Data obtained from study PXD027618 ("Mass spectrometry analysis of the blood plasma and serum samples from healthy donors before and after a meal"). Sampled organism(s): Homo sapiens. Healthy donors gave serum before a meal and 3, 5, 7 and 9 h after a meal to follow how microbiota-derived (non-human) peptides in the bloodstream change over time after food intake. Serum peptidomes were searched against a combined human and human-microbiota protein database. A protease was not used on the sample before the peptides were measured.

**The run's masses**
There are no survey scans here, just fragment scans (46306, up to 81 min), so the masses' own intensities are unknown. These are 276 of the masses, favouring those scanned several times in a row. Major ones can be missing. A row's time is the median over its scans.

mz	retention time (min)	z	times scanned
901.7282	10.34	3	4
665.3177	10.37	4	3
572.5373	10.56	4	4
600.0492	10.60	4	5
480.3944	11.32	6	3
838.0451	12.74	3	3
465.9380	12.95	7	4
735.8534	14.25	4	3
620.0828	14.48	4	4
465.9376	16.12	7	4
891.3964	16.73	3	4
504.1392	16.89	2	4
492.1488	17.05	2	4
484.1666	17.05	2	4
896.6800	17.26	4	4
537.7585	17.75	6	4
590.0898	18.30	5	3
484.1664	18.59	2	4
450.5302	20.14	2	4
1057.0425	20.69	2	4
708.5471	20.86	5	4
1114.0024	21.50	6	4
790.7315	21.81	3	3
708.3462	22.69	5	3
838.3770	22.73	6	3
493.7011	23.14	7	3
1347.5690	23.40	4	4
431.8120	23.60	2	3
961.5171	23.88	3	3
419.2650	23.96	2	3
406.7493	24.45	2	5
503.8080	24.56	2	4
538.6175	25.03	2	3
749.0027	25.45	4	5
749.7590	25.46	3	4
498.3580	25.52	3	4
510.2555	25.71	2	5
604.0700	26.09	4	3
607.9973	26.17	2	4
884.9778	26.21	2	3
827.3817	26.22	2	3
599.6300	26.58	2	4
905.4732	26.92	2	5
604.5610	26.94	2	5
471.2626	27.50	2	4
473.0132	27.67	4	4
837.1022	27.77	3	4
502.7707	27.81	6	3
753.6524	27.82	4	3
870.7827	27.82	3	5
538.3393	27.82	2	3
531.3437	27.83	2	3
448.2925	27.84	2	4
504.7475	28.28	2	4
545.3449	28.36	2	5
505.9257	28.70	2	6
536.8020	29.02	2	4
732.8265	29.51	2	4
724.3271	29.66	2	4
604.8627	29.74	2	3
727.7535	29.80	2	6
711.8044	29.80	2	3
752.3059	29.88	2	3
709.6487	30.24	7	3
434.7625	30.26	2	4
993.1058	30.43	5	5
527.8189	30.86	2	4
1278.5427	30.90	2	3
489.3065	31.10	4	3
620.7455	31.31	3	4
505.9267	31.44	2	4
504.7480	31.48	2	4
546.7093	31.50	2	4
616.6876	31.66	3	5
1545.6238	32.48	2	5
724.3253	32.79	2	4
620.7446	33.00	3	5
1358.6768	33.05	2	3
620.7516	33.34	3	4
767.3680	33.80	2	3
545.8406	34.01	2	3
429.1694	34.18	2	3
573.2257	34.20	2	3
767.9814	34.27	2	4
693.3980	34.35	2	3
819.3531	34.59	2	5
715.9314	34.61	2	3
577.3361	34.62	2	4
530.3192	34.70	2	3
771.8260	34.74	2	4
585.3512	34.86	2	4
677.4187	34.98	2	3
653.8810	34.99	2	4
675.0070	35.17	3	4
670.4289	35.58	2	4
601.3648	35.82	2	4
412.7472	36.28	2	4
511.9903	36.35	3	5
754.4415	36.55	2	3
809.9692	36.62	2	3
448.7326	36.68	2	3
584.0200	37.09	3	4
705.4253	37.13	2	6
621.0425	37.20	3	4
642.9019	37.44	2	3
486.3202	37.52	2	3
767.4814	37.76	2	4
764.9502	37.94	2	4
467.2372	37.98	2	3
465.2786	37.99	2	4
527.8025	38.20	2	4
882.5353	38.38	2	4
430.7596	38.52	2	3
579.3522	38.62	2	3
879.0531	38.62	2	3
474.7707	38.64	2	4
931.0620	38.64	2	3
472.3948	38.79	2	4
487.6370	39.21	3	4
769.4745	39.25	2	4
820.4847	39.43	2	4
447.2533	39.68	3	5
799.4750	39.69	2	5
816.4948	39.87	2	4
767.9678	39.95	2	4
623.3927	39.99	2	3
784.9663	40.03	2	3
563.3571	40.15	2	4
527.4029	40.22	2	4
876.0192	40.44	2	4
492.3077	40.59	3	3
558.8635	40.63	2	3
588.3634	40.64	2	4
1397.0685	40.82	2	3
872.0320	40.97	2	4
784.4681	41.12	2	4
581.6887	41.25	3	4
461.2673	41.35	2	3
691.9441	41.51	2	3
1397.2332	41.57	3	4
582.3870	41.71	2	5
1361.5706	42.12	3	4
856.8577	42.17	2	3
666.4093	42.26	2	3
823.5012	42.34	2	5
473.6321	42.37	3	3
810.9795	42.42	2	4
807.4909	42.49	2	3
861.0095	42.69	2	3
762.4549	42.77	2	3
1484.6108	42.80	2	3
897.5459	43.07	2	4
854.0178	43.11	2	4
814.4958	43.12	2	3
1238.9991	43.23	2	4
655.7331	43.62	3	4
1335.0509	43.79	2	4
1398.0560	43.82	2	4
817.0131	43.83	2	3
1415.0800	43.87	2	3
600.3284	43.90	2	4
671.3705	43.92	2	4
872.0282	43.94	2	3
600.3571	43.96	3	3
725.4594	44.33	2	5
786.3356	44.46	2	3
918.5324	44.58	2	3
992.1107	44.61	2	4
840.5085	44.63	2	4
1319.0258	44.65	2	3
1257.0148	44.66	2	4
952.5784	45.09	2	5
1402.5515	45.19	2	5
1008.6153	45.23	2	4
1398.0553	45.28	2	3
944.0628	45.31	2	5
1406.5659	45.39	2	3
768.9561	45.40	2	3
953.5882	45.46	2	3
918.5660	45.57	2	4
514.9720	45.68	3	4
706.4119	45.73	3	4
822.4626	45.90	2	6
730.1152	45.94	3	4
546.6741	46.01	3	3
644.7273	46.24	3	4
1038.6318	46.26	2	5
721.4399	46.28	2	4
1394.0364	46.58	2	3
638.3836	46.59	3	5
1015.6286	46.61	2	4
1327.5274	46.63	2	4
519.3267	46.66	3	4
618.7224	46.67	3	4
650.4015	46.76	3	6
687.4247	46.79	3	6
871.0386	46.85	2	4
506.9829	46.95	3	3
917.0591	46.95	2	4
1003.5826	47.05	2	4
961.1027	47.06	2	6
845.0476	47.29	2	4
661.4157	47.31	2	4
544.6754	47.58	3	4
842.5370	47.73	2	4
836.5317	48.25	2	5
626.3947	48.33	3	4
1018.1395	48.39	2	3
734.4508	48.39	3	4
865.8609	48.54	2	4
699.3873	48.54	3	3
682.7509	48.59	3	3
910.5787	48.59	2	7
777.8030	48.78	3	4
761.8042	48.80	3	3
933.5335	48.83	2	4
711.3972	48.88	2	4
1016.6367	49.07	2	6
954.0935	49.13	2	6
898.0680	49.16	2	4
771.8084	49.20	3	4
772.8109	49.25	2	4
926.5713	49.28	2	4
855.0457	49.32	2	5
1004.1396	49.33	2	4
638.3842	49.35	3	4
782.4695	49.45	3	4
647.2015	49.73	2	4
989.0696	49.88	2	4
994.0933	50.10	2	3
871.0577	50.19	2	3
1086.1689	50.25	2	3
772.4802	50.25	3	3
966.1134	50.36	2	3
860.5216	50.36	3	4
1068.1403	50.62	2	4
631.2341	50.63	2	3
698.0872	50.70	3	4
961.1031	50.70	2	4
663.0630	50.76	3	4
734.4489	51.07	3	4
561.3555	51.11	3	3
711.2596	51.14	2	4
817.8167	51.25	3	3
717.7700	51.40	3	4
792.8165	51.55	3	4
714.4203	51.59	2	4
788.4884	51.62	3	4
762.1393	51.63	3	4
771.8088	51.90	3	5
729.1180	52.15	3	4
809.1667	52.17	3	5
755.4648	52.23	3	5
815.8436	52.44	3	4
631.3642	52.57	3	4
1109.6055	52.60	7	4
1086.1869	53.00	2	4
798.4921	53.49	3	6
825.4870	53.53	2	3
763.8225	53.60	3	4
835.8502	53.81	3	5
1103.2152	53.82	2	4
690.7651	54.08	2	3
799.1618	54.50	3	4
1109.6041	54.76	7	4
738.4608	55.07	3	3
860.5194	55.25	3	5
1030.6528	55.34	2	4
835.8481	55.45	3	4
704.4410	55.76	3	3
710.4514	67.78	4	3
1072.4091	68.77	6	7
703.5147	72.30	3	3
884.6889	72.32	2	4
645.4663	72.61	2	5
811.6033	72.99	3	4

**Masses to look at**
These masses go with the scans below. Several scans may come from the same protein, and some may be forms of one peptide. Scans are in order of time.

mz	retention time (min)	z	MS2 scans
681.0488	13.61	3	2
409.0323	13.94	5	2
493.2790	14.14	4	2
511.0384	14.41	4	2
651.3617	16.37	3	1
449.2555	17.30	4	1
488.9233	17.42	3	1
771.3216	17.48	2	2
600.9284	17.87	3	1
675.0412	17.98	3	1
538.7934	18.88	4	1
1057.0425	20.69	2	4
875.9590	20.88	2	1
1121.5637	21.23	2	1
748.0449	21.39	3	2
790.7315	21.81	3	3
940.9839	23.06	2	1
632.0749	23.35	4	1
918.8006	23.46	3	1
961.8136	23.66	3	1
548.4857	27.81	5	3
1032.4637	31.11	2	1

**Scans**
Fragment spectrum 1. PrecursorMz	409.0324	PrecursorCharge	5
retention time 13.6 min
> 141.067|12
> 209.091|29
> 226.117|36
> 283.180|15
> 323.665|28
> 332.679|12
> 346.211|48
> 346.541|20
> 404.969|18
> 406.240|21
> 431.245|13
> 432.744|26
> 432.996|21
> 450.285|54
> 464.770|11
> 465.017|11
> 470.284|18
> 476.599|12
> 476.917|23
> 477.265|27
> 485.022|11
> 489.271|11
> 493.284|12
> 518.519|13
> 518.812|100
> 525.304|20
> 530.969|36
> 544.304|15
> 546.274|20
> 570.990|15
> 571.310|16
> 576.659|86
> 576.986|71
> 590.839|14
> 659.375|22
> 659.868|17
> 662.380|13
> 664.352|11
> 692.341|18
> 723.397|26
Likeliest peptide: ANKPGKQSGHPKFPRVRH
Match confidence: very likely
Ion assignments:
> 141.067|12 = ?
> 209.091|29 = ?
> 226.117|36 = b5-NH3^2
> 283.180|15 = int(KPG)
> 323.665|28 = ?
> 332.679|12 = ?
> 346.211|48 = y8^3
> 346.541|20 = y8^3+i
> 404.969|18 = ?
> 406.240|21 = ?
> 431.245|13 = ?
> 432.744|26 = ?
> 432.996|21 = ?
> 450.285|54 = ?
> 464.770|11 = ?
> 465.017|11 = ?
> 470.284|18 = y7^2
> 476.599|12 = ?
> 476.917|23 = ?
> 477.265|27 = ?
> 485.022|11 = ?
> 489.271|11 = ?
> 493.284|12 = ?
> 518.519|13 = ?
> 518.812|100 = y8^2
> 525.304|20 = y13^3
> 530.969|36 = ?
> 544.304|15 = b15^3
> 546.274|20 = ?
> 570.990|15 = ?
> 571.310|16 = ?
> 576.659|86 = y15^3
> 576.986|71 = y15^3+i
> 590.839|14 = ?
> 659.375|22 = y11^2
> 659.868|17 = y11^2+i
> 662.380|13 = ?
> 664.352|11 = ?
> 692.341|18 = ?
> 723.397|26 = y12^2

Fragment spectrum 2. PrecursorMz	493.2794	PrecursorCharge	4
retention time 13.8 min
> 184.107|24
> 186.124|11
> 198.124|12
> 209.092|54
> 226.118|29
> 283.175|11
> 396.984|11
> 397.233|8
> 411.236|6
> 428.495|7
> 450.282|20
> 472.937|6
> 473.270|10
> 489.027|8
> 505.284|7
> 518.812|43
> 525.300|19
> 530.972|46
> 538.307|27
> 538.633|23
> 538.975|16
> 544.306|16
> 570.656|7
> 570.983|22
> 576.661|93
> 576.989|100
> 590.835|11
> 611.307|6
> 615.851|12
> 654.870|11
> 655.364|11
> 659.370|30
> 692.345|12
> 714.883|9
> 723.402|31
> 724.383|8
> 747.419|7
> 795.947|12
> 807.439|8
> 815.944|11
Compared with scan 1, this peptide measures about 71.04 Da lighter. Recurring here: that scan's y8^2, y11^2, y12^2 and y15^3.
Likeliest peptide: NKPGKQSGHPKFPRVRH
Match confidence: near certain
Ion assignments:
> 184.107|24 = ?
> 186.124|11 = ?
> 198.124|12 = ?
> 209.092|54 = ?
> 226.118|29 = b2-NH3
> 283.175|11 = int(KPG)
> 396.984|11 = ?
> 397.233|8 = b4
> 411.236|6 = y3
> 428.495|7 = ?
> 450.282|20 = ?
> 472.937|6 = ?
> 473.270|10 = ?
> 489.027|8 = prec-NH3^4
> 505.284|7 = ?
> 518.812|43 = y8^2
> 525.300|19 = b5
> 530.972|46 = ?
> 538.307|27 = ?
> 538.633|23 = ?
> 538.975|16 = ?
> 544.306|16 = y14^3
> 570.656|7 = ?
> 570.983|22 = ?
> 576.661|93 = y15^3
> 576.989|100 = y15^3+i
> 590.835|11 = ?
> 611.307|6 = ?
> 615.851|12 = y10^2
> 654.870|11 = ?
> 655.364|11 = ?
> 659.370|30 = y11^2
> 692.345|12 = ?
> 714.883|9 = y12-NH3^2
> 723.402|31 = y12^2
> 724.383|8 = ?
> 747.419|7 = ?
> 795.947|12 = ?
> 807.439|8 = y14-NH3^2
> 815.944|11 = y14^2

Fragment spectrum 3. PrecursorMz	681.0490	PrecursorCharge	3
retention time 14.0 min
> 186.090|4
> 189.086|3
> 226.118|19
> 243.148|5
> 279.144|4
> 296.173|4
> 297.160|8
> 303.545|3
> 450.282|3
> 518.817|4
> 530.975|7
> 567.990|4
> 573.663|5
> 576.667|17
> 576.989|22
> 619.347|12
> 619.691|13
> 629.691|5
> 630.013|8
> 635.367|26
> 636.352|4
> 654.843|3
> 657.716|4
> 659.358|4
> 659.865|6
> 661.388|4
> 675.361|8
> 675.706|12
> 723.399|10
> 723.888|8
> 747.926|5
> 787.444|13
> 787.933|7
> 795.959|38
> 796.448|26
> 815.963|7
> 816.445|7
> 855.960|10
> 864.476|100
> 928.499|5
Relative to scan 2, the neutral mass is about 71.04 Da heavier. The peaks in common include scan 2's y8^2, y11^2 and y12^2.
Likeliest peptide: ANKPGKQSGHPKFPRVRH
Match confidence: very likely
Ion assignments:
> 186.090|4 = b2
> 189.086|3 = ?
> 226.118|19 = b5-NH3^2
> 243.148|5 = int(NK)
> 279.144|4 = ?
> 296.173|4 = b3-H2O
> 297.160|8 = b3-NH3
> 303.545|3 = ?
> 450.282|3 = ?
> 518.817|4 = y8^2
> 530.975|7 = ?
> 567.990|4 = ?
> 573.663|5 = ?
> 576.667|17 = ?
> 576.989|22 = ?
> 619.347|12 = y16^3
> 619.691|13 = y16^3+i
> 629.691|5 = ?
> 630.013|8 = ?
> 635.367|26 = ?
> 636.352|4 = ?
> 654.843|3 = ?
> 657.716|4 = ?
> 659.358|4 = y11^2
> 659.865|6 = y11^2+i
> 661.388|4 = ?
> 675.361|8 = prec-NH3^3
> 675.706|12 = prec-NH3^3+i
> 723.399|10 = y12^2
> 723.888|8 = ?
> 747.926|5 = ?
> 787.444|13 = y13^2
> 787.933|7 = y13^2+i
> 795.959|38 = ?
> 796.448|26 = ?
> 815.963|7 = b15^2
> 816.445|7 = ?
> 855.960|10 = y15-NH3^2
> 864.476|100 = y15^2
> 928.499|5 = y16^2

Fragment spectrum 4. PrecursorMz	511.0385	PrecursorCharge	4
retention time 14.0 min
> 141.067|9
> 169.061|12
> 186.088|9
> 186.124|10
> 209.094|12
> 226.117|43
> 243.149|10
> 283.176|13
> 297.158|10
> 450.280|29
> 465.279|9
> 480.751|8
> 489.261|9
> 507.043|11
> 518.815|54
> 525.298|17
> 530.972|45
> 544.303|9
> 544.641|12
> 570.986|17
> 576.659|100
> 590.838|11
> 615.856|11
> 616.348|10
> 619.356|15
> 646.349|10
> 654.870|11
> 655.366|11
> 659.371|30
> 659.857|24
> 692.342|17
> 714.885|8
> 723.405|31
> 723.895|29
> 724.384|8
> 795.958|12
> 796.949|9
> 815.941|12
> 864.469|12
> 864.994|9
Same neutral mass as scan 3, in a different charge state and at about the same time. Shared peaks include that scan's b2, y8^2, y11^2, y12^2, y15^2 and y16^3.
Likeliest peptide: ANKPGKQSGHPKFPRVRH
Match confidence: very likely
Ion assignments:
> 141.067|9 = ?
> 169.061|12 = b2-NH3
> 186.088|9 = b2
> 186.124|10 = int(GK)
> 209.094|12 = ?
> 226.117|43 = b5-NH3^2
> 243.149|10 = int(NK)
> 283.176|13 = int(KPG)
> 297.158|10 = b3-NH3
> 450.280|29 = ?
> 465.279|9 = ?
> 480.751|8 = ?
> 489.261|9 = ?
> 507.043|11 = ?
> 518.815|54 = y8^2
> 525.298|17 = y13^3
> 530.972|45 = ?
> 544.303|9 = b15^3
> 544.641|12 = b15^3+i
> 570.986|17 = ?
> 576.659|100 = y15^3
> 590.838|11 = ?
> 615.856|11 = ?
> 616.348|10 = ?
> 619.356|15 = y16^3
> 646.349|10 = ?
> 654.870|11 = ?
> 655.366|11 = ?
> 659.371|30 = y11^2
> 659.857|24 = ?
> 692.342|17 = ?
> 714.885|8 = y12-NH3^2
> 723.405|31 = y12^2
> 723.895|29 = y12^2+i
> 724.384|8 = ?
> 795.958|12 = ?
> 796.949|9 = ?
> 815.941|12 = b15^2
> 864.469|12 = y15^2
> 864.994|9 = ?

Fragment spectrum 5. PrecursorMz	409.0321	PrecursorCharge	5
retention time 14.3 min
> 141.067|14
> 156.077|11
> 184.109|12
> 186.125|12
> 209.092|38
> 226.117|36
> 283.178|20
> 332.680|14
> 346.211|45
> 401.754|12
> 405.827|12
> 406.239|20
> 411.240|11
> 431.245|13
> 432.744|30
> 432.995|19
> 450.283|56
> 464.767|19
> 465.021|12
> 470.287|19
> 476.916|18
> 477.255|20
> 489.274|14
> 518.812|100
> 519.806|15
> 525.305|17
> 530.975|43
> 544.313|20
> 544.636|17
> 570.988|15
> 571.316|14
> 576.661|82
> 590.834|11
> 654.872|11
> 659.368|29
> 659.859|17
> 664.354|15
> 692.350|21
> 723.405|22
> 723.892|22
The same neutral mass as scan 4, in a different charge state and at about the same time. Shared peaks include scan 4's b15^3, y8^2, y11^2, y12^2, y13^3 and y15^3.
Likeliest peptide: ANKPGKQSGHPKFPRVRH
Match confidence: near certain
Ion assignments:
> 141.067|14 = ?
> 156.077|11 = y1
> 184.109|12 = ?
> 186.125|12 = int(GK)
> 209.092|38 = ?
> 226.117|36 = b5-NH3^2
> 283.178|20 = int(KPG)
> 332.680|14 = ?
> 346.211|45 = y8^3
> 401.754|12 = ?
> 405.827|12 = ?
> 406.239|20 = b8^2
> 411.240|11 = b4
> 431.245|13 = ?
> 432.744|30 = ?
> 432.995|19 = ?
> 450.283|56 = ?
> 464.767|19 = ?
> 465.021|12 = ?
> 470.287|19 = y7^2
> 476.916|18 = ?
> 477.255|20 = ?
> 489.274|14 = ?
> 518.812|100 = y8^2
> 519.806|15 = ?
> 525.305|17 = y13^3
> 530.975|43 = ?
> 544.313|20 = b15^3
> 544.636|17 = ?
> 570.988|15 = ?
> 571.316|14 = ?
> 576.661|82 = y15^3
> 590.834|11 = ?
> 654.872|11 = ?
> 659.368|29 = y11^2
> 659.859|17 = y11^2+i
> 664.354|15 = ?
> 692.350|21 = ?
> 723.405|22 = y12^2
> 723.892|22 = ?

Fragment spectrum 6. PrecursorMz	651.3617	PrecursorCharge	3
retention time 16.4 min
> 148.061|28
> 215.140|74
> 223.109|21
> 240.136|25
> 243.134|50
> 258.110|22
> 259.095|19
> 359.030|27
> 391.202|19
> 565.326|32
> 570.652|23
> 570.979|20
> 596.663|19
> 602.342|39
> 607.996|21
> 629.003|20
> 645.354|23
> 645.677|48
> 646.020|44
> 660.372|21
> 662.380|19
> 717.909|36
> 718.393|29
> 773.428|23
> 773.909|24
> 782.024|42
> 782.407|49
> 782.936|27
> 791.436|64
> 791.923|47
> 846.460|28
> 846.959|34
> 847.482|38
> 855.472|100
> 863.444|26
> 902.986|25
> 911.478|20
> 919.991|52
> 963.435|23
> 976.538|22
Likeliest peptide: IEKFDKSKLKKTETQE
Match confidence: near certain
Ion assignments:
> 148.061|28 = y1
> 215.140|74 = a2
> 223.109|21 = ?
> 240.136|25 = ?
> 243.134|50 = b2
> 258.110|22 = y2-H2O
> 259.095|19 = y2-NH3
> 359.030|27 = ?
> 391.202|19 = int(KFD)
> 565.326|32 = ?
> 570.652|23 = y14^3
> 570.979|20 = y14^3+i
> 596.663|19 = ?
> 602.342|39 = ?
> 607.996|21 = ?
> 629.003|20 = ?
> 645.354|23 = prec-H2O^3
> 645.677|48 = prec-NH3^3
> 646.020|44 = prec-NH3^3+i
> 660.372|21 = y11^2
> 662.380|19 = ?
> 717.909|36 = y12^2
> 718.393|29 = ?
> 773.428|23 = ?
> 773.909|24 = ?
> 782.024|42 = ?
> 782.407|49 = y13-H2O^2
> 782.936|27 = y13-NH3^2
> 791.436|64 = y13^2
> 791.923|47 = ?
> 846.460|28 = y14-H2O^2
> 846.959|34 = y14-NH3^2
> 847.482|38 = ?
> 855.472|100 = y14^2
> 863.444|26 = y7
> 902.986|25 = b15^2
> 911.478|20 = y15-NH3^2
> 919.991|52 = y15^2
> 963.435|23 = ?
> 976.538|22 = b8

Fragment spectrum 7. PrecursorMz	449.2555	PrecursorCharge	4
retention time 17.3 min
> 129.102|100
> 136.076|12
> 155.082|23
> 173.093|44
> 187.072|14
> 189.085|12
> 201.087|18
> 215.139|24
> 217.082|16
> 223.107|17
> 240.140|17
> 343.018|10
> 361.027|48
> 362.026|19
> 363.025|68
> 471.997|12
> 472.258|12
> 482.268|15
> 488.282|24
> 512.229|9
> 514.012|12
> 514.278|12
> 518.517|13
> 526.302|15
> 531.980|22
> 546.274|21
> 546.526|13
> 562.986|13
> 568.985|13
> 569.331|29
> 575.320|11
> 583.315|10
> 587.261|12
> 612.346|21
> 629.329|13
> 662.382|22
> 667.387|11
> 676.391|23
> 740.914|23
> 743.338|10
Likeliest peptide: AEIEKFDKSKLKKTE
Match confidence: very likely
Ion assignments:
> 129.102|100 = ?
> 136.076|12 = ?
> 155.082|23 = ?
> 173.093|44 = a2
> 187.072|14 = ?
> 189.085|12 = ?
> 201.087|18 = b2
> 215.139|24 = ?
> 217.082|16 = ?
> 223.107|17 = ?
> 240.140|17 = ?
> 343.018|10 = ?
> 361.027|48 = ?
> 362.026|19 = ?
> 363.025|68 = ?
> 471.997|12 = ?
> 472.258|12 = ?
> 482.268|15 = ?
> 488.282|24 = ?
> 512.229|9 = ?
> 514.012|12 = ?
> 514.278|12 = ?
> 518.517|13 = ?
> 526.302|15 = ?
> 531.980|22 = y13^3
> 546.274|21 = ?
> 546.526|13 = ?
> 562.986|13 = ?
> 568.985|13 = ?
> 569.331|29 = ?
> 575.320|11 = ?
> 583.315|10 = ?
> 587.261|12 = ?
> 612.346|21 = y10^2
> 629.329|13 = ?
> 662.382|22 = ?
> 667.387|11 = y11-H2O^2
> 676.391|23 = y11^2
> 740.914|23 = y12^2
> 743.338|10 = ?

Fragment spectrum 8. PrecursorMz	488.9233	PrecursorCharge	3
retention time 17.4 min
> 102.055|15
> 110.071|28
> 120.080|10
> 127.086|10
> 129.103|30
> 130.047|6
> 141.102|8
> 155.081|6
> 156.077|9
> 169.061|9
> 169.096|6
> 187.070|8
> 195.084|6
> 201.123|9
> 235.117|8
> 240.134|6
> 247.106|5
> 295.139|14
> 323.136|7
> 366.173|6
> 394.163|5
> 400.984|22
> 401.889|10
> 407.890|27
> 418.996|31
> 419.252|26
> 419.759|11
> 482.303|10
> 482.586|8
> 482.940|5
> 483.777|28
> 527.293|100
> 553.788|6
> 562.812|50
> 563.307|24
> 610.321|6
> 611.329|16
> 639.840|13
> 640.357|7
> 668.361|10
Likeliest peptide: EGGPASEGAARPLPR
Match confidence: near certain
Ion assignments:
> 102.055|15 = a1
> 110.071|28 = ?
> 120.080|10 = ?
> 127.086|10 = int(GP-CO)
> 129.103|30 = ?
> 130.047|6 = ?
> 141.102|8 = int(PA-CO)
> 155.081|6 = int(GP)
> 156.077|9 = ?
> 169.061|9 = b2-H2O
> 169.096|6 = int(PA)
> 187.070|8 = b2
> 195.084|6 = ?
> 201.123|9 = ?
> 235.117|8 = ?
> 240.134|6 = ?
> 247.106|5 = ?
> 295.139|14 = ?
> 323.136|7 = b4-H2O
> 366.173|6 = ?
> 394.163|5 = b5-H2O
> 400.984|22 = ?
> 401.889|10 = ?
> 407.890|27 = y12^3
> 418.996|31 = ?
> 419.252|26 = y8^2
> 419.759|11 = y8^2+i
> 482.303|10 = y4
> 482.586|8 = ?
> 482.940|5 = ?
> 483.777|28 = y9^2
> 527.293|100 = y10^2
> 553.788|6 = y11-H2O^2
> 562.812|50 = y11^2
> 563.307|24 = y11^2+i
> 610.321|6 = ?
> 611.329|16 = y12^2
> 639.840|13 = y13^2
> 640.357|7 = ?
> 668.361|10 = y14^2

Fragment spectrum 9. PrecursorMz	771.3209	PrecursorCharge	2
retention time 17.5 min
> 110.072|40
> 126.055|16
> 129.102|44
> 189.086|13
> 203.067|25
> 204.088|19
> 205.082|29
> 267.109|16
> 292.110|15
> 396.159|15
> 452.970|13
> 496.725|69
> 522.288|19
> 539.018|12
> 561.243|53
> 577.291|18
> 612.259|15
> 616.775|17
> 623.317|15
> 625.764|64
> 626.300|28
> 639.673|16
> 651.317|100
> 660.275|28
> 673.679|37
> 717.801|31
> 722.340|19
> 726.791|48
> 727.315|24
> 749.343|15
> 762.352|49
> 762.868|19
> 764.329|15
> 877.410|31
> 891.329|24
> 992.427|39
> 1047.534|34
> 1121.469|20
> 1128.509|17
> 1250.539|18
Likeliest peptide: HDRLEPEDEESDA
Match confidence: near certain
Ion assignments:
> 110.072|40 = immonium H
> 126.055|16 = ?
> 129.102|44 = ?
> 189.086|13 = ?
> 203.067|25 = int(SD)
> 204.088|19 = ?
> 205.082|29 = y2
> 267.109|16 = ?
> 292.110|15 = y3
> 396.159|15 = ?
> 452.970|13 = ?
> 496.725|69 = b8^2
> 522.288|19 = b4
> 539.018|12 = ?
> 561.243|53 = b9^2
> 577.291|18 = ?
> 612.259|15 = ?
> 616.775|17 = b10-H2O^2
> 623.317|15 = a5
> 625.764|64 = b10^2
> 626.300|28 = ?
> 639.673|16 = ?
> 651.317|100 = b5
> 660.275|28 = b11-H2O^2
> 673.679|37 = ?
> 717.801|31 = b12-H2O^2
> 722.340|19 = ?
> 726.791|48 = b12^2
> 727.315|24 = ?
> 749.343|15 = ?
> 762.352|49 = ?
> 762.868|19 = ?
> 764.329|15 = ?
> 877.410|31 = b7
> 891.329|24 = y8
> 992.427|39 = b8
> 1047.534|34 = ?
> 1121.469|20 = b9
> 1128.509|17 = ?
> 1250.539|18 = b10

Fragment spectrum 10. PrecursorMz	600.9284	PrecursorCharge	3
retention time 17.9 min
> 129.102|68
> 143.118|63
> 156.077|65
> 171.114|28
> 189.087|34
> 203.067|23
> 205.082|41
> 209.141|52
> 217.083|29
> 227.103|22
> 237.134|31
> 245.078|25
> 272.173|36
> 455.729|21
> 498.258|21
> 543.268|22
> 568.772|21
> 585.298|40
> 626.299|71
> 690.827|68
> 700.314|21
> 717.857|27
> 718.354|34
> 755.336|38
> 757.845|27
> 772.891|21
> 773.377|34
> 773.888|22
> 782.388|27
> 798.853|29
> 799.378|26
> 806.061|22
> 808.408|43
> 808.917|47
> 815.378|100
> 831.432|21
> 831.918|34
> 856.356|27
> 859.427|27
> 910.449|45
Relative to scan 9, this peptide measures about 259.14 Da heavier. Recurring here: scan 9's y2. Moved by the same mass, divided by the ion's charge: that scan's b5 to 910.449 (b7 here), b8^2 to 626.299 (b10^2 here), b9^2 to 690.827 (b11^2 here), b10^2 to 755.336 (b12^2 here), b12^2 to 856.356 (b14^2 here).
Likeliest peptide: KMHDRLEPEDEESDA
Match confidence: near certain
Ion assignments:
> 129.102|68 = ?
> 143.118|63 = ?
> 156.077|65 = ?
> 171.114|28 = ?
> 189.087|34 = ?
> 203.067|23 = ?
> 205.082|41 = y2
> 209.141|52 = ?
> 217.083|29 = ?
> 227.103|22 = ?
> 237.134|31 = ?
> 245.078|25 = ?
> 272.173|36 = ?
> 455.729|21 = b7^2
> 498.258|21 = ?
> 543.268|22 = ?
> 568.772|21 = b9^2
> 585.298|40 = ?
> 626.299|71 = b10^2
> 690.827|68 = b11^2
> 700.314|21 = ?
> 717.857|27 = ?
> 718.354|34 = ?
> 755.336|38 = b12^2
> 757.845|27 = ?
> 772.891|21 = ?
> 773.377|34 = ?
> 773.888|22 = ?
> 782.388|27 = ?
> 798.853|29 = b13^2
> 799.378|26 = ?
> 806.061|22 = ?
> 808.408|43 = ?
> 808.917|47 = ?
> 815.378|100 = ?
> 831.432|21 = ?
> 831.918|34 = ?
> 856.356|27 = b14^2
> 859.427|27 = ?
> 910.449|45 = b7

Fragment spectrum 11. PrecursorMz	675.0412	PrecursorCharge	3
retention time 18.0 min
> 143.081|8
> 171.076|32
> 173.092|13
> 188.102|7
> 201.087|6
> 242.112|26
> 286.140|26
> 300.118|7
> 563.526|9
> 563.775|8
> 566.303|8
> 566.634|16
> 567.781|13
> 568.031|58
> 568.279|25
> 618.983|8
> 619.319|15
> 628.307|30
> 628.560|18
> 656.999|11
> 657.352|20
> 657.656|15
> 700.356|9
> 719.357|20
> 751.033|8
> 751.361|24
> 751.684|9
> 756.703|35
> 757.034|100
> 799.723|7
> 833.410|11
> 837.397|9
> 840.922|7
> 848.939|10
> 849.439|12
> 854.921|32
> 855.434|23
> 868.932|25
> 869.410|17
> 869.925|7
Likeliest peptide: AEIEKFDKSKLKKTETQ
Match confidence: toss-up
Ion assignments:
> 143.081|8 = ?
> 171.076|32 = ?
> 173.092|13 = a2
> 188.102|7 = ?
> 201.087|6 = b2
> 242.112|26 = ?
> 286.140|26 = ?
> 300.118|7 = ?
> 563.526|9 = ?
> 563.775|8 = ?
> 566.303|8 = ?
> 566.634|16 = ?
> 567.781|13 = ?
> 568.031|58 = ?
> 568.279|25 = ?
> 618.983|8 = ?
> 619.319|15 = ?
> 628.307|30 = ?
> 628.560|18 = ?
> 656.999|11 = ?
> 657.352|20 = ?
> 657.656|15 = ?
> 700.356|9 = b6-H2O
> 719.357|20 = ?
> 751.033|8 = ?
> 751.361|24 = ?
> 751.684|9 = ?
> 756.703|35 = ?
> 757.034|100 = ?
> 799.723|7 = ?
> 833.410|11 = b7
> 837.397|9 = ?
> 840.922|7 = ?
> 848.939|10 = ?
> 849.439|12 = ?
> 854.921|32 = ?
> 855.434|23 = ?
> 868.932|25 = ?
> 869.410|17 = ?
> 869.925|7 = ?

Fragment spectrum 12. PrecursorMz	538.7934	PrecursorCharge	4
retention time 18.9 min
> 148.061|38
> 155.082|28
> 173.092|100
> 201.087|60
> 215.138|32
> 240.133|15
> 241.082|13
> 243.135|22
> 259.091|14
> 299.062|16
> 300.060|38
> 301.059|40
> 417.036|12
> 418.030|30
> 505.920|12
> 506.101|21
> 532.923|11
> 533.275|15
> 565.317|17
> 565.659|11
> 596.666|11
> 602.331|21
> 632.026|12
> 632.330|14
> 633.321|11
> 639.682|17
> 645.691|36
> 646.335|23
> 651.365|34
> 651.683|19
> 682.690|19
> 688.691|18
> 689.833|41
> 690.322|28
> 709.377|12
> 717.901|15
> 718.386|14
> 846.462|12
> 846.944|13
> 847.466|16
Likeliest peptide: AEIEKFDKSKLKKTETQE
Match confidence: toss-up
Ion assignments:
> 148.061|38 = y1
> 155.082|28 = ?
> 173.092|100 = a2
> 201.087|60 = b2
> 215.138|32 = ?
> 240.133|15 = ?
> 241.082|13 = ?
> 243.135|22 = ?
> 259.091|14 = y2-NH3
> 299.062|16 = ?
> 300.060|38 = ?
> 301.059|40 = ?
> 417.036|12 = ?
> 418.030|30 = ?
> 505.920|12 = ?
> 506.101|21 = ?
> 532.923|11 = ?
> 533.275|15 = ?
> 565.317|17 = ?
> 565.659|11 = ?
> 596.666|11 = ?
> 602.331|21 = ?
> 632.026|12 = ?
> 632.330|14 = ?
> 633.321|11 = ?
> 639.682|17 = ?
> 645.691|36 = ?
> 646.335|23 = ?
> 651.365|34 = y16^3
> 651.683|19 = ?
> 682.690|19 = ?
> 688.691|18 = ?
> 689.833|41 = ?
> 690.322|28 = ?
> 709.377|12 = y12-NH3^2
> 717.901|15 = y12^2
> 718.386|14 = b6
> 846.462|12 = y14-H2O^2
> 846.944|13 = y14-NH3^2
> 847.466|16 = ?

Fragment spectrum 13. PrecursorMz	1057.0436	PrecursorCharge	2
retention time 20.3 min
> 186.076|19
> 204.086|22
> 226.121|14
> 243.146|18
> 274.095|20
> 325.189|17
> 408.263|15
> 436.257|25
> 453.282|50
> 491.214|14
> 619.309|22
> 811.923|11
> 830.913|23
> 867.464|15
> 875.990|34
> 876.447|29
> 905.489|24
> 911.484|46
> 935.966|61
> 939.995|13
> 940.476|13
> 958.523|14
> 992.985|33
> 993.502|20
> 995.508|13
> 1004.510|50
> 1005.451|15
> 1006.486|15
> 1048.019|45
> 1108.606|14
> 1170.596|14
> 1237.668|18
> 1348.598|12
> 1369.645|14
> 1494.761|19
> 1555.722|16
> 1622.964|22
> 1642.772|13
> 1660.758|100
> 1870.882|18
Likeliest peptide: KNPLPSKETIEQEKQAGES
Match confidence: near certain
Ion assignments:
> 186.076|19 = ?
> 204.086|22 = ?
> 226.121|14 = b2-NH3
> 243.146|18 = b2
> 274.095|20 = y3-H2O
> 325.189|17 = int(NPL)
> 408.263|15 = ?
> 436.257|25 = b4-NH3
> 453.282|50 = b4
> 491.214|14 = y5
> 619.309|22 = y6
> 811.923|11 = b14^2
> 830.913|23 = y15^2
> 867.464|15 = b15-NH3^2
> 875.990|34 = b15^2
> 876.447|29 = ?
> 905.489|24 = ?
> 911.484|46 = b16^2
> 935.966|61 = y17^2
> 939.995|13 = b17^2
> 940.476|13 = ?
> 958.523|14 = ?
> 992.985|33 = y18^2
> 993.502|20 = y18^2+i
> 995.508|13 = b18-H2O^2
> 1004.510|50 = b18^2
> 1005.451|15 = y9
> 1006.486|15 = ?
> 1048.019|45 = prec-H2O^2
> 1108.606|14 = b10
> 1170.596|14 = ?
> 1237.668|18 = b11
> 1348.598|12 = y12
> 1369.645|14 = ?
> 1494.761|19 = b13
> 1555.722|16 = ?
> 1622.964|22 = ?
> 1642.772|13 = y15-H2O
> 1660.758|100 = y15
> 1870.882|18 = y17

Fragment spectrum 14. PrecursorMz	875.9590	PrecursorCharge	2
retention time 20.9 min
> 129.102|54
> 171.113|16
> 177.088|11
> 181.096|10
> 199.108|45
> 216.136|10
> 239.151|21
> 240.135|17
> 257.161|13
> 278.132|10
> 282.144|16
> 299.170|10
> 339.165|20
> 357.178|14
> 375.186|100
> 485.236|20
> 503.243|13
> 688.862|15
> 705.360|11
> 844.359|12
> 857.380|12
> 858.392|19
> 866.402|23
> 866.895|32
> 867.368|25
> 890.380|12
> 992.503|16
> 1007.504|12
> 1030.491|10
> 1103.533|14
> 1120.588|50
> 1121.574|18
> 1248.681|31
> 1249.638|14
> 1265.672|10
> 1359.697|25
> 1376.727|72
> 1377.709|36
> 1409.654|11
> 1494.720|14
Likeliest peptide: KQPGPVTNGQLQQPTTG
Match confidence: very likely
Ion assignments:
> 129.102|54 = ?
> 171.113|16 = int(PT-CO)
> 177.088|11 = y2
> 181.096|10 = int(PT-H2O)
> 199.108|45 = int(PT)
> 216.136|10 = ?
> 239.151|21 = b2-H2O
> 240.135|17 = b2-NH3
> 257.161|13 = b2
> 278.132|10 = y3
> 282.144|16 = ?
> 299.170|10 = int(GQL)
> 339.165|20 = ?
> 357.178|14 = y4-H2O
> 375.186|100 = y4
> 485.236|20 = y5-H2O
> 503.243|13 = y5
> 688.862|15 = b13^2
> 705.360|11 = ?
> 844.359|12 = ?
> 857.380|12 = ?
> 858.392|19 = ?
> 866.402|23 = ?
> 866.895|32 = ?
> 867.368|25 = ?
> 890.380|12 = ?
> 992.503|16 = ?
> 1007.504|12 = b10
> 1030.491|10 = ?
> 1103.533|14 = ?
> 1120.588|50 = b11
> 1121.574|18 = b11+i
> 1248.681|31 = b12
> 1249.638|14 = ?
> 1265.672|10 = ?
> 1359.697|25 = b13-NH3
> 1376.727|72 = b13
> 1377.709|36 = b13+i
> 1409.654|11 = ?
> 1494.720|14 = y15

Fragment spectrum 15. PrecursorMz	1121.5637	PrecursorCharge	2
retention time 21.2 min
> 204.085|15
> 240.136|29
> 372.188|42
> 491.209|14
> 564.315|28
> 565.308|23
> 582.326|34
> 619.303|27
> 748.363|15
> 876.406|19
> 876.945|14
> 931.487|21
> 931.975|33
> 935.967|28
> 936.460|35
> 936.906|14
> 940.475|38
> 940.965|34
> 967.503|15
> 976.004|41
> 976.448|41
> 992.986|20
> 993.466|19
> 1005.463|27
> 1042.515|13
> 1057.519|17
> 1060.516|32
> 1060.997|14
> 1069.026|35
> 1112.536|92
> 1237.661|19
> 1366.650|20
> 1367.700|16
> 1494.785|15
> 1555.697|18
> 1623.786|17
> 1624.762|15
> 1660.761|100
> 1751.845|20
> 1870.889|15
Compared with scan 13, this peptide measures about 129.04 Da heavier. Recurring here: that scan's y5, y6, y9, y15, y17, y17^2 and y18^2. Shifted by that mass, divided by the ion's charge: scan 13's b2 to 372.188 (b3 here), b4 to 582.326 (b5 here), b10 to 1237.661 (b11 here), b13 to 1623.786 (b14 here), b16^2 to 976.004 (b17^2 here).
Likeliest peptide: EKNPLPSKETIEQEKQAGES
Match confidence: near certain
Ion assignments:
> 204.085|15 = ?
> 240.136|29 = b2-H2O
> 372.188|42 = b3
> 491.209|14 = y5
> 564.315|28 = b5-H2O
> 565.308|23 = b5-NH3
> 582.326|34 = b5
> 619.303|27 = y6
> 748.363|15 = y7
> 876.406|19 = y8
> 876.945|14 = ?
> 931.487|21 = b16-H2O^2
> 931.975|33 = b16-NH3^2
> 935.967|28 = y17^2
> 936.460|35 = y17^2+i
> 936.906|14 = ?
> 940.475|38 = b16^2
> 940.965|34 = b16^2+i
> 967.503|15 = b17-NH3^2
> 976.004|41 = b17^2
> 976.448|41 = ?
> 992.986|20 = y18^2
> 993.466|19 = ?
> 1005.463|27 = y9
> 1042.515|13 = ?
> 1057.519|17 = ?
> 1060.516|32 = b19-NH3^2
> 1060.997|14 = ?
> 1069.026|35 = b19^2
> 1112.536|92 = prec-H2O^2
> 1237.661|19 = b11
> 1366.650|20 = ?
> 1367.700|16 = ?
> 1494.785|15 = b13
> 1555.697|18 = ?
> 1623.786|17 = b14
> 1624.762|15 = ?
> 1660.761|100 = y15
> 1751.845|20 = b15
> 1870.889|15 = y17

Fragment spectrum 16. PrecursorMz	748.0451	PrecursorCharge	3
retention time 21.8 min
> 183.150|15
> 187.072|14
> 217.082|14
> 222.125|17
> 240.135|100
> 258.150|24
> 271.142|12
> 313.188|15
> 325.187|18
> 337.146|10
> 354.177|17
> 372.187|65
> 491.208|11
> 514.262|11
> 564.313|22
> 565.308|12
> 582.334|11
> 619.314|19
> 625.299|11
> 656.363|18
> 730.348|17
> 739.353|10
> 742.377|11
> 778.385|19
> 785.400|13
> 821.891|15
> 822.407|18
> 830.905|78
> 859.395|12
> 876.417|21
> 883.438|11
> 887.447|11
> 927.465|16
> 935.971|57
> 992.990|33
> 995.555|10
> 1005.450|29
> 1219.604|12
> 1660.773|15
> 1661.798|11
Same neutral mass as scan 15, in a different charge state. Shared peaks include that scan's b5, y5, y6, y8, y9, y15, y17^2 and y18^2.
Likeliest peptide: EKNPLPSKETIEQEKQAGES
Match confidence: very likely
Ion assignments:
> 183.150|15 = ?
> 187.072|14 = int(GE)
> 217.082|14 = y2-H2O
> 222.125|17 = ?
> 240.135|100 = b2-H2O
> 258.150|24 = b2
> 271.142|12 = ?
> 313.188|15 = int(PSK)
> 325.187|18 = int(NPL)
> 337.146|10 = ?
> 354.177|17 = b3-H2O
> 372.187|65 = b3
> 491.208|11 = y5
> 514.262|11 = int(QEKQ)
> 564.313|22 = b5-H2O
> 565.308|12 = b5-NH3
> 582.334|11 = b5
> 619.314|19 = y6
> 625.299|11 = ?
> 656.363|18 = int(PSKETI)
> 730.348|17 = y7-H2O
> 739.353|10 = ?
> 742.377|11 = prec-NH3^3
> 778.385|19 = ?
> 785.400|13 = ?
> 821.891|15 = y15-H2O^2
> 822.407|18 = y15-NH3^2
> 830.905|78 = y15^2
> 859.395|12 = y8-NH3
> 876.417|21 = y8
> 883.438|11 = ?
> 887.447|11 = y16^2
> 927.465|16 = y17-NH3^2
> 935.971|57 = y17^2
> 992.990|33 = y18^2
> 995.555|10 = ?
> 1005.450|29 = y9
> 1219.604|12 = y11
> 1660.773|15 = y15
> 1661.798|11 = y15+i

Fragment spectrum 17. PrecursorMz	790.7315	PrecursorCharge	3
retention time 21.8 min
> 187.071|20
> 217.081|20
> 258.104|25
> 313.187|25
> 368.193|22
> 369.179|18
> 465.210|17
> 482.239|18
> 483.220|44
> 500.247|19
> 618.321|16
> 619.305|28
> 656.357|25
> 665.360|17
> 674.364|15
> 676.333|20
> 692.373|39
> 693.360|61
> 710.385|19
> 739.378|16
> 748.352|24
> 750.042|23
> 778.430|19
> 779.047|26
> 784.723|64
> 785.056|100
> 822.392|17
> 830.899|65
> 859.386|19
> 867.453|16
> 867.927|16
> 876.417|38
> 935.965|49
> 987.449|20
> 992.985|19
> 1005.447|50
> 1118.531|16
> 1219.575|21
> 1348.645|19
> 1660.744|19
Relative to scan 16, this peptide measures about 128.06 Da heavier. The peaks in common include scan 16's y6, y8, y9, y15, y15^2, y17^2 and y18^2. Moved by the same mass: scan 16's b3 to 500.247 (b4 here), b5 to 710.385 (b6 here).
Likeliest peptide: QEKNPLPSKETIEQEKQAGES
Match confidence: near certain
Ion assignments:
> 187.071|20 = int(GE)
> 217.081|20 = y2-H2O
> 258.104|25 = b2
> 313.187|25 = int(PSK)
> 368.193|22 = b3-H2O
> 369.179|18 = b3-NH3
> 465.210|17 = ?
> 482.239|18 = b4-H2O
> 483.220|44 = b4-NH3
> 500.247|19 = b4
> 618.321|16 = b11-NH3^2
> 619.305|28 = y6
> 656.357|25 = int(PSKETI)
> 665.360|17 = ?
> 674.364|15 = b12-H2O^2
> 676.333|20 = ?
> 692.373|39 = b6-H2O
> 693.360|61 = b6-NH3
> 710.385|19 = b6
> 739.378|16 = b13-NH3^2
> 748.352|24 = y7
> 750.042|23 = ?
> 778.430|19 = ?
> 779.047|26 = ?
> 784.723|64 = prec-H2O^3
> 785.056|100 = prec-NH3^3
> 822.392|17 = y15-NH3^2
> 830.899|65 = y15^2
> 859.386|19 = y8-NH3
> 867.453|16 = b15-H2O^2
> 867.927|16 = b15-NH3^2
> 876.417|38 = y8
> 935.965|49 = y17^2
> 987.449|20 = y9-H2O
> 992.985|19 = y18^2
> 1005.447|50 = y9
> 1118.531|16 = y10
> 1219.575|21 = y11
> 1348.645|19 = y12
> 1660.744|19 = y15

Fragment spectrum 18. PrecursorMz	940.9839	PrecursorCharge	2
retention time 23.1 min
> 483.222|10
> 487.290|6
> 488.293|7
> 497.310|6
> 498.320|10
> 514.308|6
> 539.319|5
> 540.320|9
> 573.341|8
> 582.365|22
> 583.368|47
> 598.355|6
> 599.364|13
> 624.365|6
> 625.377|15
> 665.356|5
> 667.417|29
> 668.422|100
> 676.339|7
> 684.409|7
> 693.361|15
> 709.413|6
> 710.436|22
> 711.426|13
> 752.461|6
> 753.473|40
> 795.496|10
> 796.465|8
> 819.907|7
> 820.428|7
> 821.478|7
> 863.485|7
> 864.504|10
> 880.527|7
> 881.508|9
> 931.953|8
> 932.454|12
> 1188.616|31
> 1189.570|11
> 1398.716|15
Likeliest peptide: (pyro)-QEKNPLPSKETIEQEK
Match confidence: toss-up
Ion assignments:
> 483.222|10 = b4
> 487.290|6 = ?
> 488.293|7 = ?
> 497.310|6 = ?
> 498.320|10 = ?
> 514.308|6 = ?
> 539.319|5 = ?
> 540.320|9 = ?
> 573.341|8 = ?
> 582.365|22 = ?
> 583.368|47 = ?
> 598.355|6 = ?
> 599.364|13 = ?
> 624.365|6 = ?
> 625.377|15 = ?
> 665.356|5 = a6
> 667.417|29 = ?
> 668.422|100 = ?
> 676.339|7 = b6-NH3
> 684.409|7 = ?
> 693.361|15 = b6
> 709.413|6 = ?
> 710.436|22 = ?
> 711.426|13 = ?
> 752.461|6 = ?
> 753.473|40 = ?
> 795.496|10 = ?
> 796.465|8 = ?
> 819.907|7 = ?
> 820.428|7 = ?
> 821.478|7 = ?
> 863.485|7 = ?
> 864.504|10 = ?
> 880.527|7 = ?
> 881.508|9 = ?
> 931.953|8 = prec-H2O^2
> 932.454|12 = prec-NH3^2
> 1188.616|31 = y10
> 1189.570|11 = ?
> 1398.716|15 = y12

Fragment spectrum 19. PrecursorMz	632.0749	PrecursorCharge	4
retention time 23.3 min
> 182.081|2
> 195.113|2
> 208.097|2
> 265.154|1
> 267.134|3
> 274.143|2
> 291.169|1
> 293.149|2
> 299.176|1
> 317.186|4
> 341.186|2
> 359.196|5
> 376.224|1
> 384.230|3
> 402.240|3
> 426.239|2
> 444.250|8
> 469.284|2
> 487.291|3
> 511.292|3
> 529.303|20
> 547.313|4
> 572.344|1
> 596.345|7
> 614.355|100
Likeliest peptide: (ac)-SDKPDM(ox)AEIEKFDKSKLKKTE
Match confidence: toss-up
Ion assignments:
> 182.081|2 = ?
> 195.113|2 = ?
> 208.097|2 = ?
> 265.154|1 = ?
> 267.134|3 = ?
> 274.143|2 = ?
> 291.169|1 = ?
> 293.149|2 = ?
> 299.176|1 = ?
> 317.186|4 = ?
> 341.186|2 = ?
> 359.196|5 = y3-H2O
> 376.224|1 = ?
> 384.230|3 = ?
> 402.240|3 = ?
> 426.239|2 = ?
> 444.250|8 = ?
> 469.284|2 = ?
> 487.291|3 = y4-H2O
> 511.292|3 = ?
> 529.303|20 = ?
> 547.313|4 = ?
> 572.344|1 = ?
> 596.345|7 = ?
> 614.355|100 = ?

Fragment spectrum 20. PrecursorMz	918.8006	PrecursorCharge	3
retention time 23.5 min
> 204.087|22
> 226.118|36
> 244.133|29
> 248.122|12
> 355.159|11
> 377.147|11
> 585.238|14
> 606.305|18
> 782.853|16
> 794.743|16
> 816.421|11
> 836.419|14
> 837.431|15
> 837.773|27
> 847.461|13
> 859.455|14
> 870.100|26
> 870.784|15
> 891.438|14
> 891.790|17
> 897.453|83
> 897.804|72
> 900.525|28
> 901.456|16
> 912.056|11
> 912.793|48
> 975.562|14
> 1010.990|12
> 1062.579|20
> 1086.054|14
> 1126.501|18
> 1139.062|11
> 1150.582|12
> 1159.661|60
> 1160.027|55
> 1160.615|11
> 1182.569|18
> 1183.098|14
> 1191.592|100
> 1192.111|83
Likeliest peptide: (ac)-SDKPDM(ox)AEIEKFDKSKLKKTETQ
Match confidence: very likely
Ion assignments:
> 204.087|22 = ?
> 226.118|36 = ?
> 244.133|29 = ?
> 248.122|12 = y2
> 355.159|11 = b3-H2O
> 377.147|11 = y3
> 585.238|14 = b5
> 606.305|18 = y5
> 782.853|16 = b13^2
> 794.743|16 = ?
> 816.421|11 = ?
> 836.419|14 = ?
> 837.431|15 = y21^3
> 837.773|27 = y21^3+i
> 847.461|13 = y7
> 859.455|14 = ?
> 870.100|26 = ?
> 870.784|15 = ?
> 891.438|14 = ?
> 891.790|17 = ?
> 897.453|83 = prec-CH4SO^3
> 897.804|72 = ?
> 900.525|28 = ?
> 901.456|16 = ?
> 912.056|11 = ?
> 912.793|48 = prec-H2O^3
> 975.562|14 = y8
> 1010.990|12 = b17^2
> 1062.579|20 = y9
> 1086.054|14 = ?
> 1126.501|18 = ?
> 1139.062|11 = b19^2
> 1150.582|12 = ?
> 1159.661|60 = ?
> 1160.027|55 = ?
> 1160.615|11 = ?
> 1182.569|18 = y20-H2O^2
> 1183.098|14 = y20-NH3^2
> 1191.592|100 = y20^2
> 1192.111|83 = y20^2+i

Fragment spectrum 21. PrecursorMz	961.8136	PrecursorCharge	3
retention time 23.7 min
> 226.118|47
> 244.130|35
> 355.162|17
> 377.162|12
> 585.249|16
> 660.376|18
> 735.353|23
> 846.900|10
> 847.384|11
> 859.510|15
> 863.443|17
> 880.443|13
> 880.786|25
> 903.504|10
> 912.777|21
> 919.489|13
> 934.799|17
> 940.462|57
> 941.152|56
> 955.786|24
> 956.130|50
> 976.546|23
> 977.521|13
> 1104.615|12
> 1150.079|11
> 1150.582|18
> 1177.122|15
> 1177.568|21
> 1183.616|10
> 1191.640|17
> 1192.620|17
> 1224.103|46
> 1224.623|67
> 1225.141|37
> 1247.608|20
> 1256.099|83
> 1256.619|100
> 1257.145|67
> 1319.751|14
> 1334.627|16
Relative to scan 20, the neutral mass is about 129.04 Da heavier. The peaks in common include that scan's b5. Shifted by that mass, divided by the ion's charge: scan 20's y2 to 377.162 (y3 here), y5 to 735.353 (y6 here), y8 to 1104.615 (y9 here), y9 to 1191.640 (y10 here), y20^2 to 1256.099 (y21^2 here).
Likeliest peptide: (ac)-SDKPDM(ox)AEIEKFDKSKLKKTETQE
Match confidence: very likely
Ion assignments:
> 226.118|47 = ?
> 244.130|35 = ?
> 355.162|17 = b3-H2O
> 377.162|12 = y3
> 585.249|16 = b5
> 660.376|18 = y11^2
> 735.353|23 = y6
> 846.900|10 = b14^2
> 847.384|11 = ?
> 859.510|15 = ?
> 863.443|17 = y7
> 880.443|13 = y22^3
> 880.786|25 = y22^3+i
> 903.504|10 = ?
> 912.777|21 = ?
> 919.489|13 = ?
> 934.799|17 = ?
> 940.462|57 = ?
> 941.152|56 = ?
> 955.786|24 = prec-H2O^3
> 956.130|50 = prec-NH3^3
> 976.546|23 = y8
> 977.521|13 = ?
> 1104.615|12 = y9
> 1150.079|11 = y19^2
> 1150.582|18 = y19^2+i
> 1177.122|15 = ?
> 1177.568|21 = ?
> 1183.616|10 = ?
> 1191.640|17 = y10
> 1192.620|17 = ?
> 1224.103|46 = ?
> 1224.623|67 = ?
> 1225.141|37 = ?
> 1247.608|20 = y21-NH3^2
> 1256.099|83 = y21^2
> 1256.619|100 = y21^2+i
> 1257.145|67 = ?
> 1319.751|14 = y11
> 1334.627|16 = ?

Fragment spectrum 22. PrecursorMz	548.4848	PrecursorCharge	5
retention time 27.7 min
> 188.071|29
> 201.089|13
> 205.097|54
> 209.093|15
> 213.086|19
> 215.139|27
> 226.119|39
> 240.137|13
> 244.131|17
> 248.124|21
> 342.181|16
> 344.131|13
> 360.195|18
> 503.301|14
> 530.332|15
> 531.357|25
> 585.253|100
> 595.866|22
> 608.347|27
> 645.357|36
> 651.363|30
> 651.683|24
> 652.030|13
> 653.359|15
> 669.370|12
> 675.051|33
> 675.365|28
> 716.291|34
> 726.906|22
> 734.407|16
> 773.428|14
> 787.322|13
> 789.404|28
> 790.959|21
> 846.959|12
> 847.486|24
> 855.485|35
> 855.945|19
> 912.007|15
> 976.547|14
Likeliest peptide: (ac)-SDKPDMAEIEKFDKSKLKKTETQ
Match confidence: near certain
Ion assignments:
> 188.071|29 = ?
> 201.089|13 = int(AE)
> 205.097|54 = ?
> 209.093|15 = ?
> 213.086|19 = int(PD)
> 215.139|27 = ?
> 226.119|39 = ?
> 240.137|13 = ?
> 244.131|17 = int(DK)
> 248.124|21 = y2
> 342.181|16 = ?
> 344.131|13 = int(PDM)
> 360.195|18 = ?
> 503.301|14 = ?
> 530.332|15 = ?
> 531.357|25 = ?
> 585.253|100 = b5
> 595.866|22 = y10^2
> 608.347|27 = y15^3
> 645.357|36 = ?
> 651.363|30 = y16^3
> 651.683|24 = ?
> 652.030|13 = ?
> 653.359|15 = y11^2
> 669.370|12 = ?
> 675.051|33 = y17^3
> 675.365|28 = ?
> 716.291|34 = b6
> 726.906|22 = y12^2
> 734.407|16 = y6
> 773.428|14 = ?
> 787.322|13 = b7
> 789.404|28 = y20^3
> 790.959|21 = y13^2
> 846.959|12 = y14-NH3^2
> 847.486|24 = y7
> 855.485|35 = y14^2
> 855.945|19 = ?
> 912.007|15 = y15^2
> 976.547|14 = y16^2

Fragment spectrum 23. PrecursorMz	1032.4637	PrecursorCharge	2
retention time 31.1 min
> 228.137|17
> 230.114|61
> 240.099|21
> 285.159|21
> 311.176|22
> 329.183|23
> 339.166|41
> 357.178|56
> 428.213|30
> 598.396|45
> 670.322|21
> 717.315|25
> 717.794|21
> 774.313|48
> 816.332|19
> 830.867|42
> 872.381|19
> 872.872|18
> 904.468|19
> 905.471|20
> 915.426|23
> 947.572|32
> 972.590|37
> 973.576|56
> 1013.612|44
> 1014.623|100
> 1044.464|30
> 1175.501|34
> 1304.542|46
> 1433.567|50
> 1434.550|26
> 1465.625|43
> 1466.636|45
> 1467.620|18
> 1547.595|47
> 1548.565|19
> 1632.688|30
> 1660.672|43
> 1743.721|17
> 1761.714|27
Likeliest peptide: ITNDAREDEMEENLTQVG
Match confidence: near certain
Ion assignments:
> 228.137|17 = ?
> 230.114|61 = ?
> 240.099|21 = ?
> 285.159|21 = y3-H2O
> 311.176|22 = b3-H2O
> 329.183|23 = b3
> 339.166|41 = int(ENL-H2O)
> 357.178|56 = int(ENL)
> 428.213|30 = ?
> 598.396|45 = ?
> 670.322|21 = ?
> 717.315|25 = b12^2
> 717.794|21 = ?
> 774.313|48 = b13^2
> 816.332|19 = ?
> 830.867|42 = b14^2
> 872.381|19 = y8-NH3
> 872.872|18 = b15-NH3^2
> 904.468|19 = ?
> 905.471|20 = ?
> 915.426|23 = b8
> 947.572|32 = ?
> 972.590|37 = ?
> 973.576|56 = ?
> 1013.612|44 = ?
> 1014.623|100 = ?
> 1044.464|30 = b9
> 1175.501|34 = b10
> 1304.542|46 = b11
> 1433.567|50 = b12
> 1434.550|26 = b12+i
> 1465.625|43 = ?
> 1466.636|45 = ?
> 1467.620|18 = ?
> 1547.595|47 = b13
> 1548.565|19 = ?
> 1632.688|30 = ?
> 1660.672|43 = b14
> 1743.721|17 = b15-H2O
> 1761.714|27 = b15

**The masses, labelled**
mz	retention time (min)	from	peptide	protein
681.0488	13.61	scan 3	ANKPGKQSGHPKFPRVRH	F5
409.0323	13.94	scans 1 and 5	ANKPGKQSGHPKFPRVRH	F5
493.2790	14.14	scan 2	NKPGKQSGHPKFPRVRH	F5
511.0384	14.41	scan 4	ANKPGKQSGHPKFPRVRH	F5
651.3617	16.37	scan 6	IEKFDKSKLKKTETQE	TMSB4X (or a close relative)
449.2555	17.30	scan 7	AEIEKFDKSKLKKTE	TMSB4X (or a close relative)
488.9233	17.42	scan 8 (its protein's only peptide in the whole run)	EGGPASEGAARPLPR	CSF1 (rests on one peptide)
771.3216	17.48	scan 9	HDRLEPEDEESDA	F5
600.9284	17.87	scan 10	KMHDRLEPEDEESDA	F5
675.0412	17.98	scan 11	AEIEKFDKSKLKKTETQ (uncertain)	TMSB4X (or a close relative), if the peptide is right
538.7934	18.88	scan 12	AEIEKFDKSKLKKTETQE (uncertain)	TMSB4X (or a close relative), if the peptide is right
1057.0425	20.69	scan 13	KNPLPSKETIEQEKQAGES	TMSB4X
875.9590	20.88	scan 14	KQPGPVTNGQLQQPTTG	SNAP23
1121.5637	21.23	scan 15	EKNPLPSKETIEQEKQAGES	TMSB4X
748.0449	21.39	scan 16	EKNPLPSKETIEQEKQAGES	TMSB4X
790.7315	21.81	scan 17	QEKNPLPSKETIEQEKQAGES	TMSB4X
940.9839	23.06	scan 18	(pyro)-QEKNPLPSKETIEQEK (uncertain)	TMSB4X, if the peptide is right
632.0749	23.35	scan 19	(ac)-SDKPDM(ox)AEIEKFDKSKLKKTE (uncertain)	TMSB4X, if the peptide is right
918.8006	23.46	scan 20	(ac)-SDKPDM(ox)AEIEKFDKSKLKKTETQ	TMSB4X
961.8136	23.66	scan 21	(ac)-SDKPDM(ox)AEIEKFDKSKLKKTETQE	TMSB4X
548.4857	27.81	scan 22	(ac)-SDKPDMAEIEKFDKSKLKKTETQ	TMSB4X
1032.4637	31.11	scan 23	ITNDAREDEMEENLTQVG	SNAP23

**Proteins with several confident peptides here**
- Scans 1, 2, 3, 4, 5, 9 and 10: 4 peptides of Coagulation factor V (F5, P12259). These scans cover residues 708-722 and 989-1006 of its 2224 residues.
- Scans 6, 7, 13, 15, 16, 17, 20, 21 and 22: 7 peptides of Thymosin beta-4 (TMSB4X, P62328). These scans cover residues 2-44 of its 44 residues. 2 of the peptides could also come from a close relative. Scans 11, 12, 18 and 19 may belong here too.
- Scans 14 and 23: 2 peptides of Synaptosomal-associated protein 23 (SNAP23, O00161). These scans cover residues 117-133 and 143-160 of its 211 residues.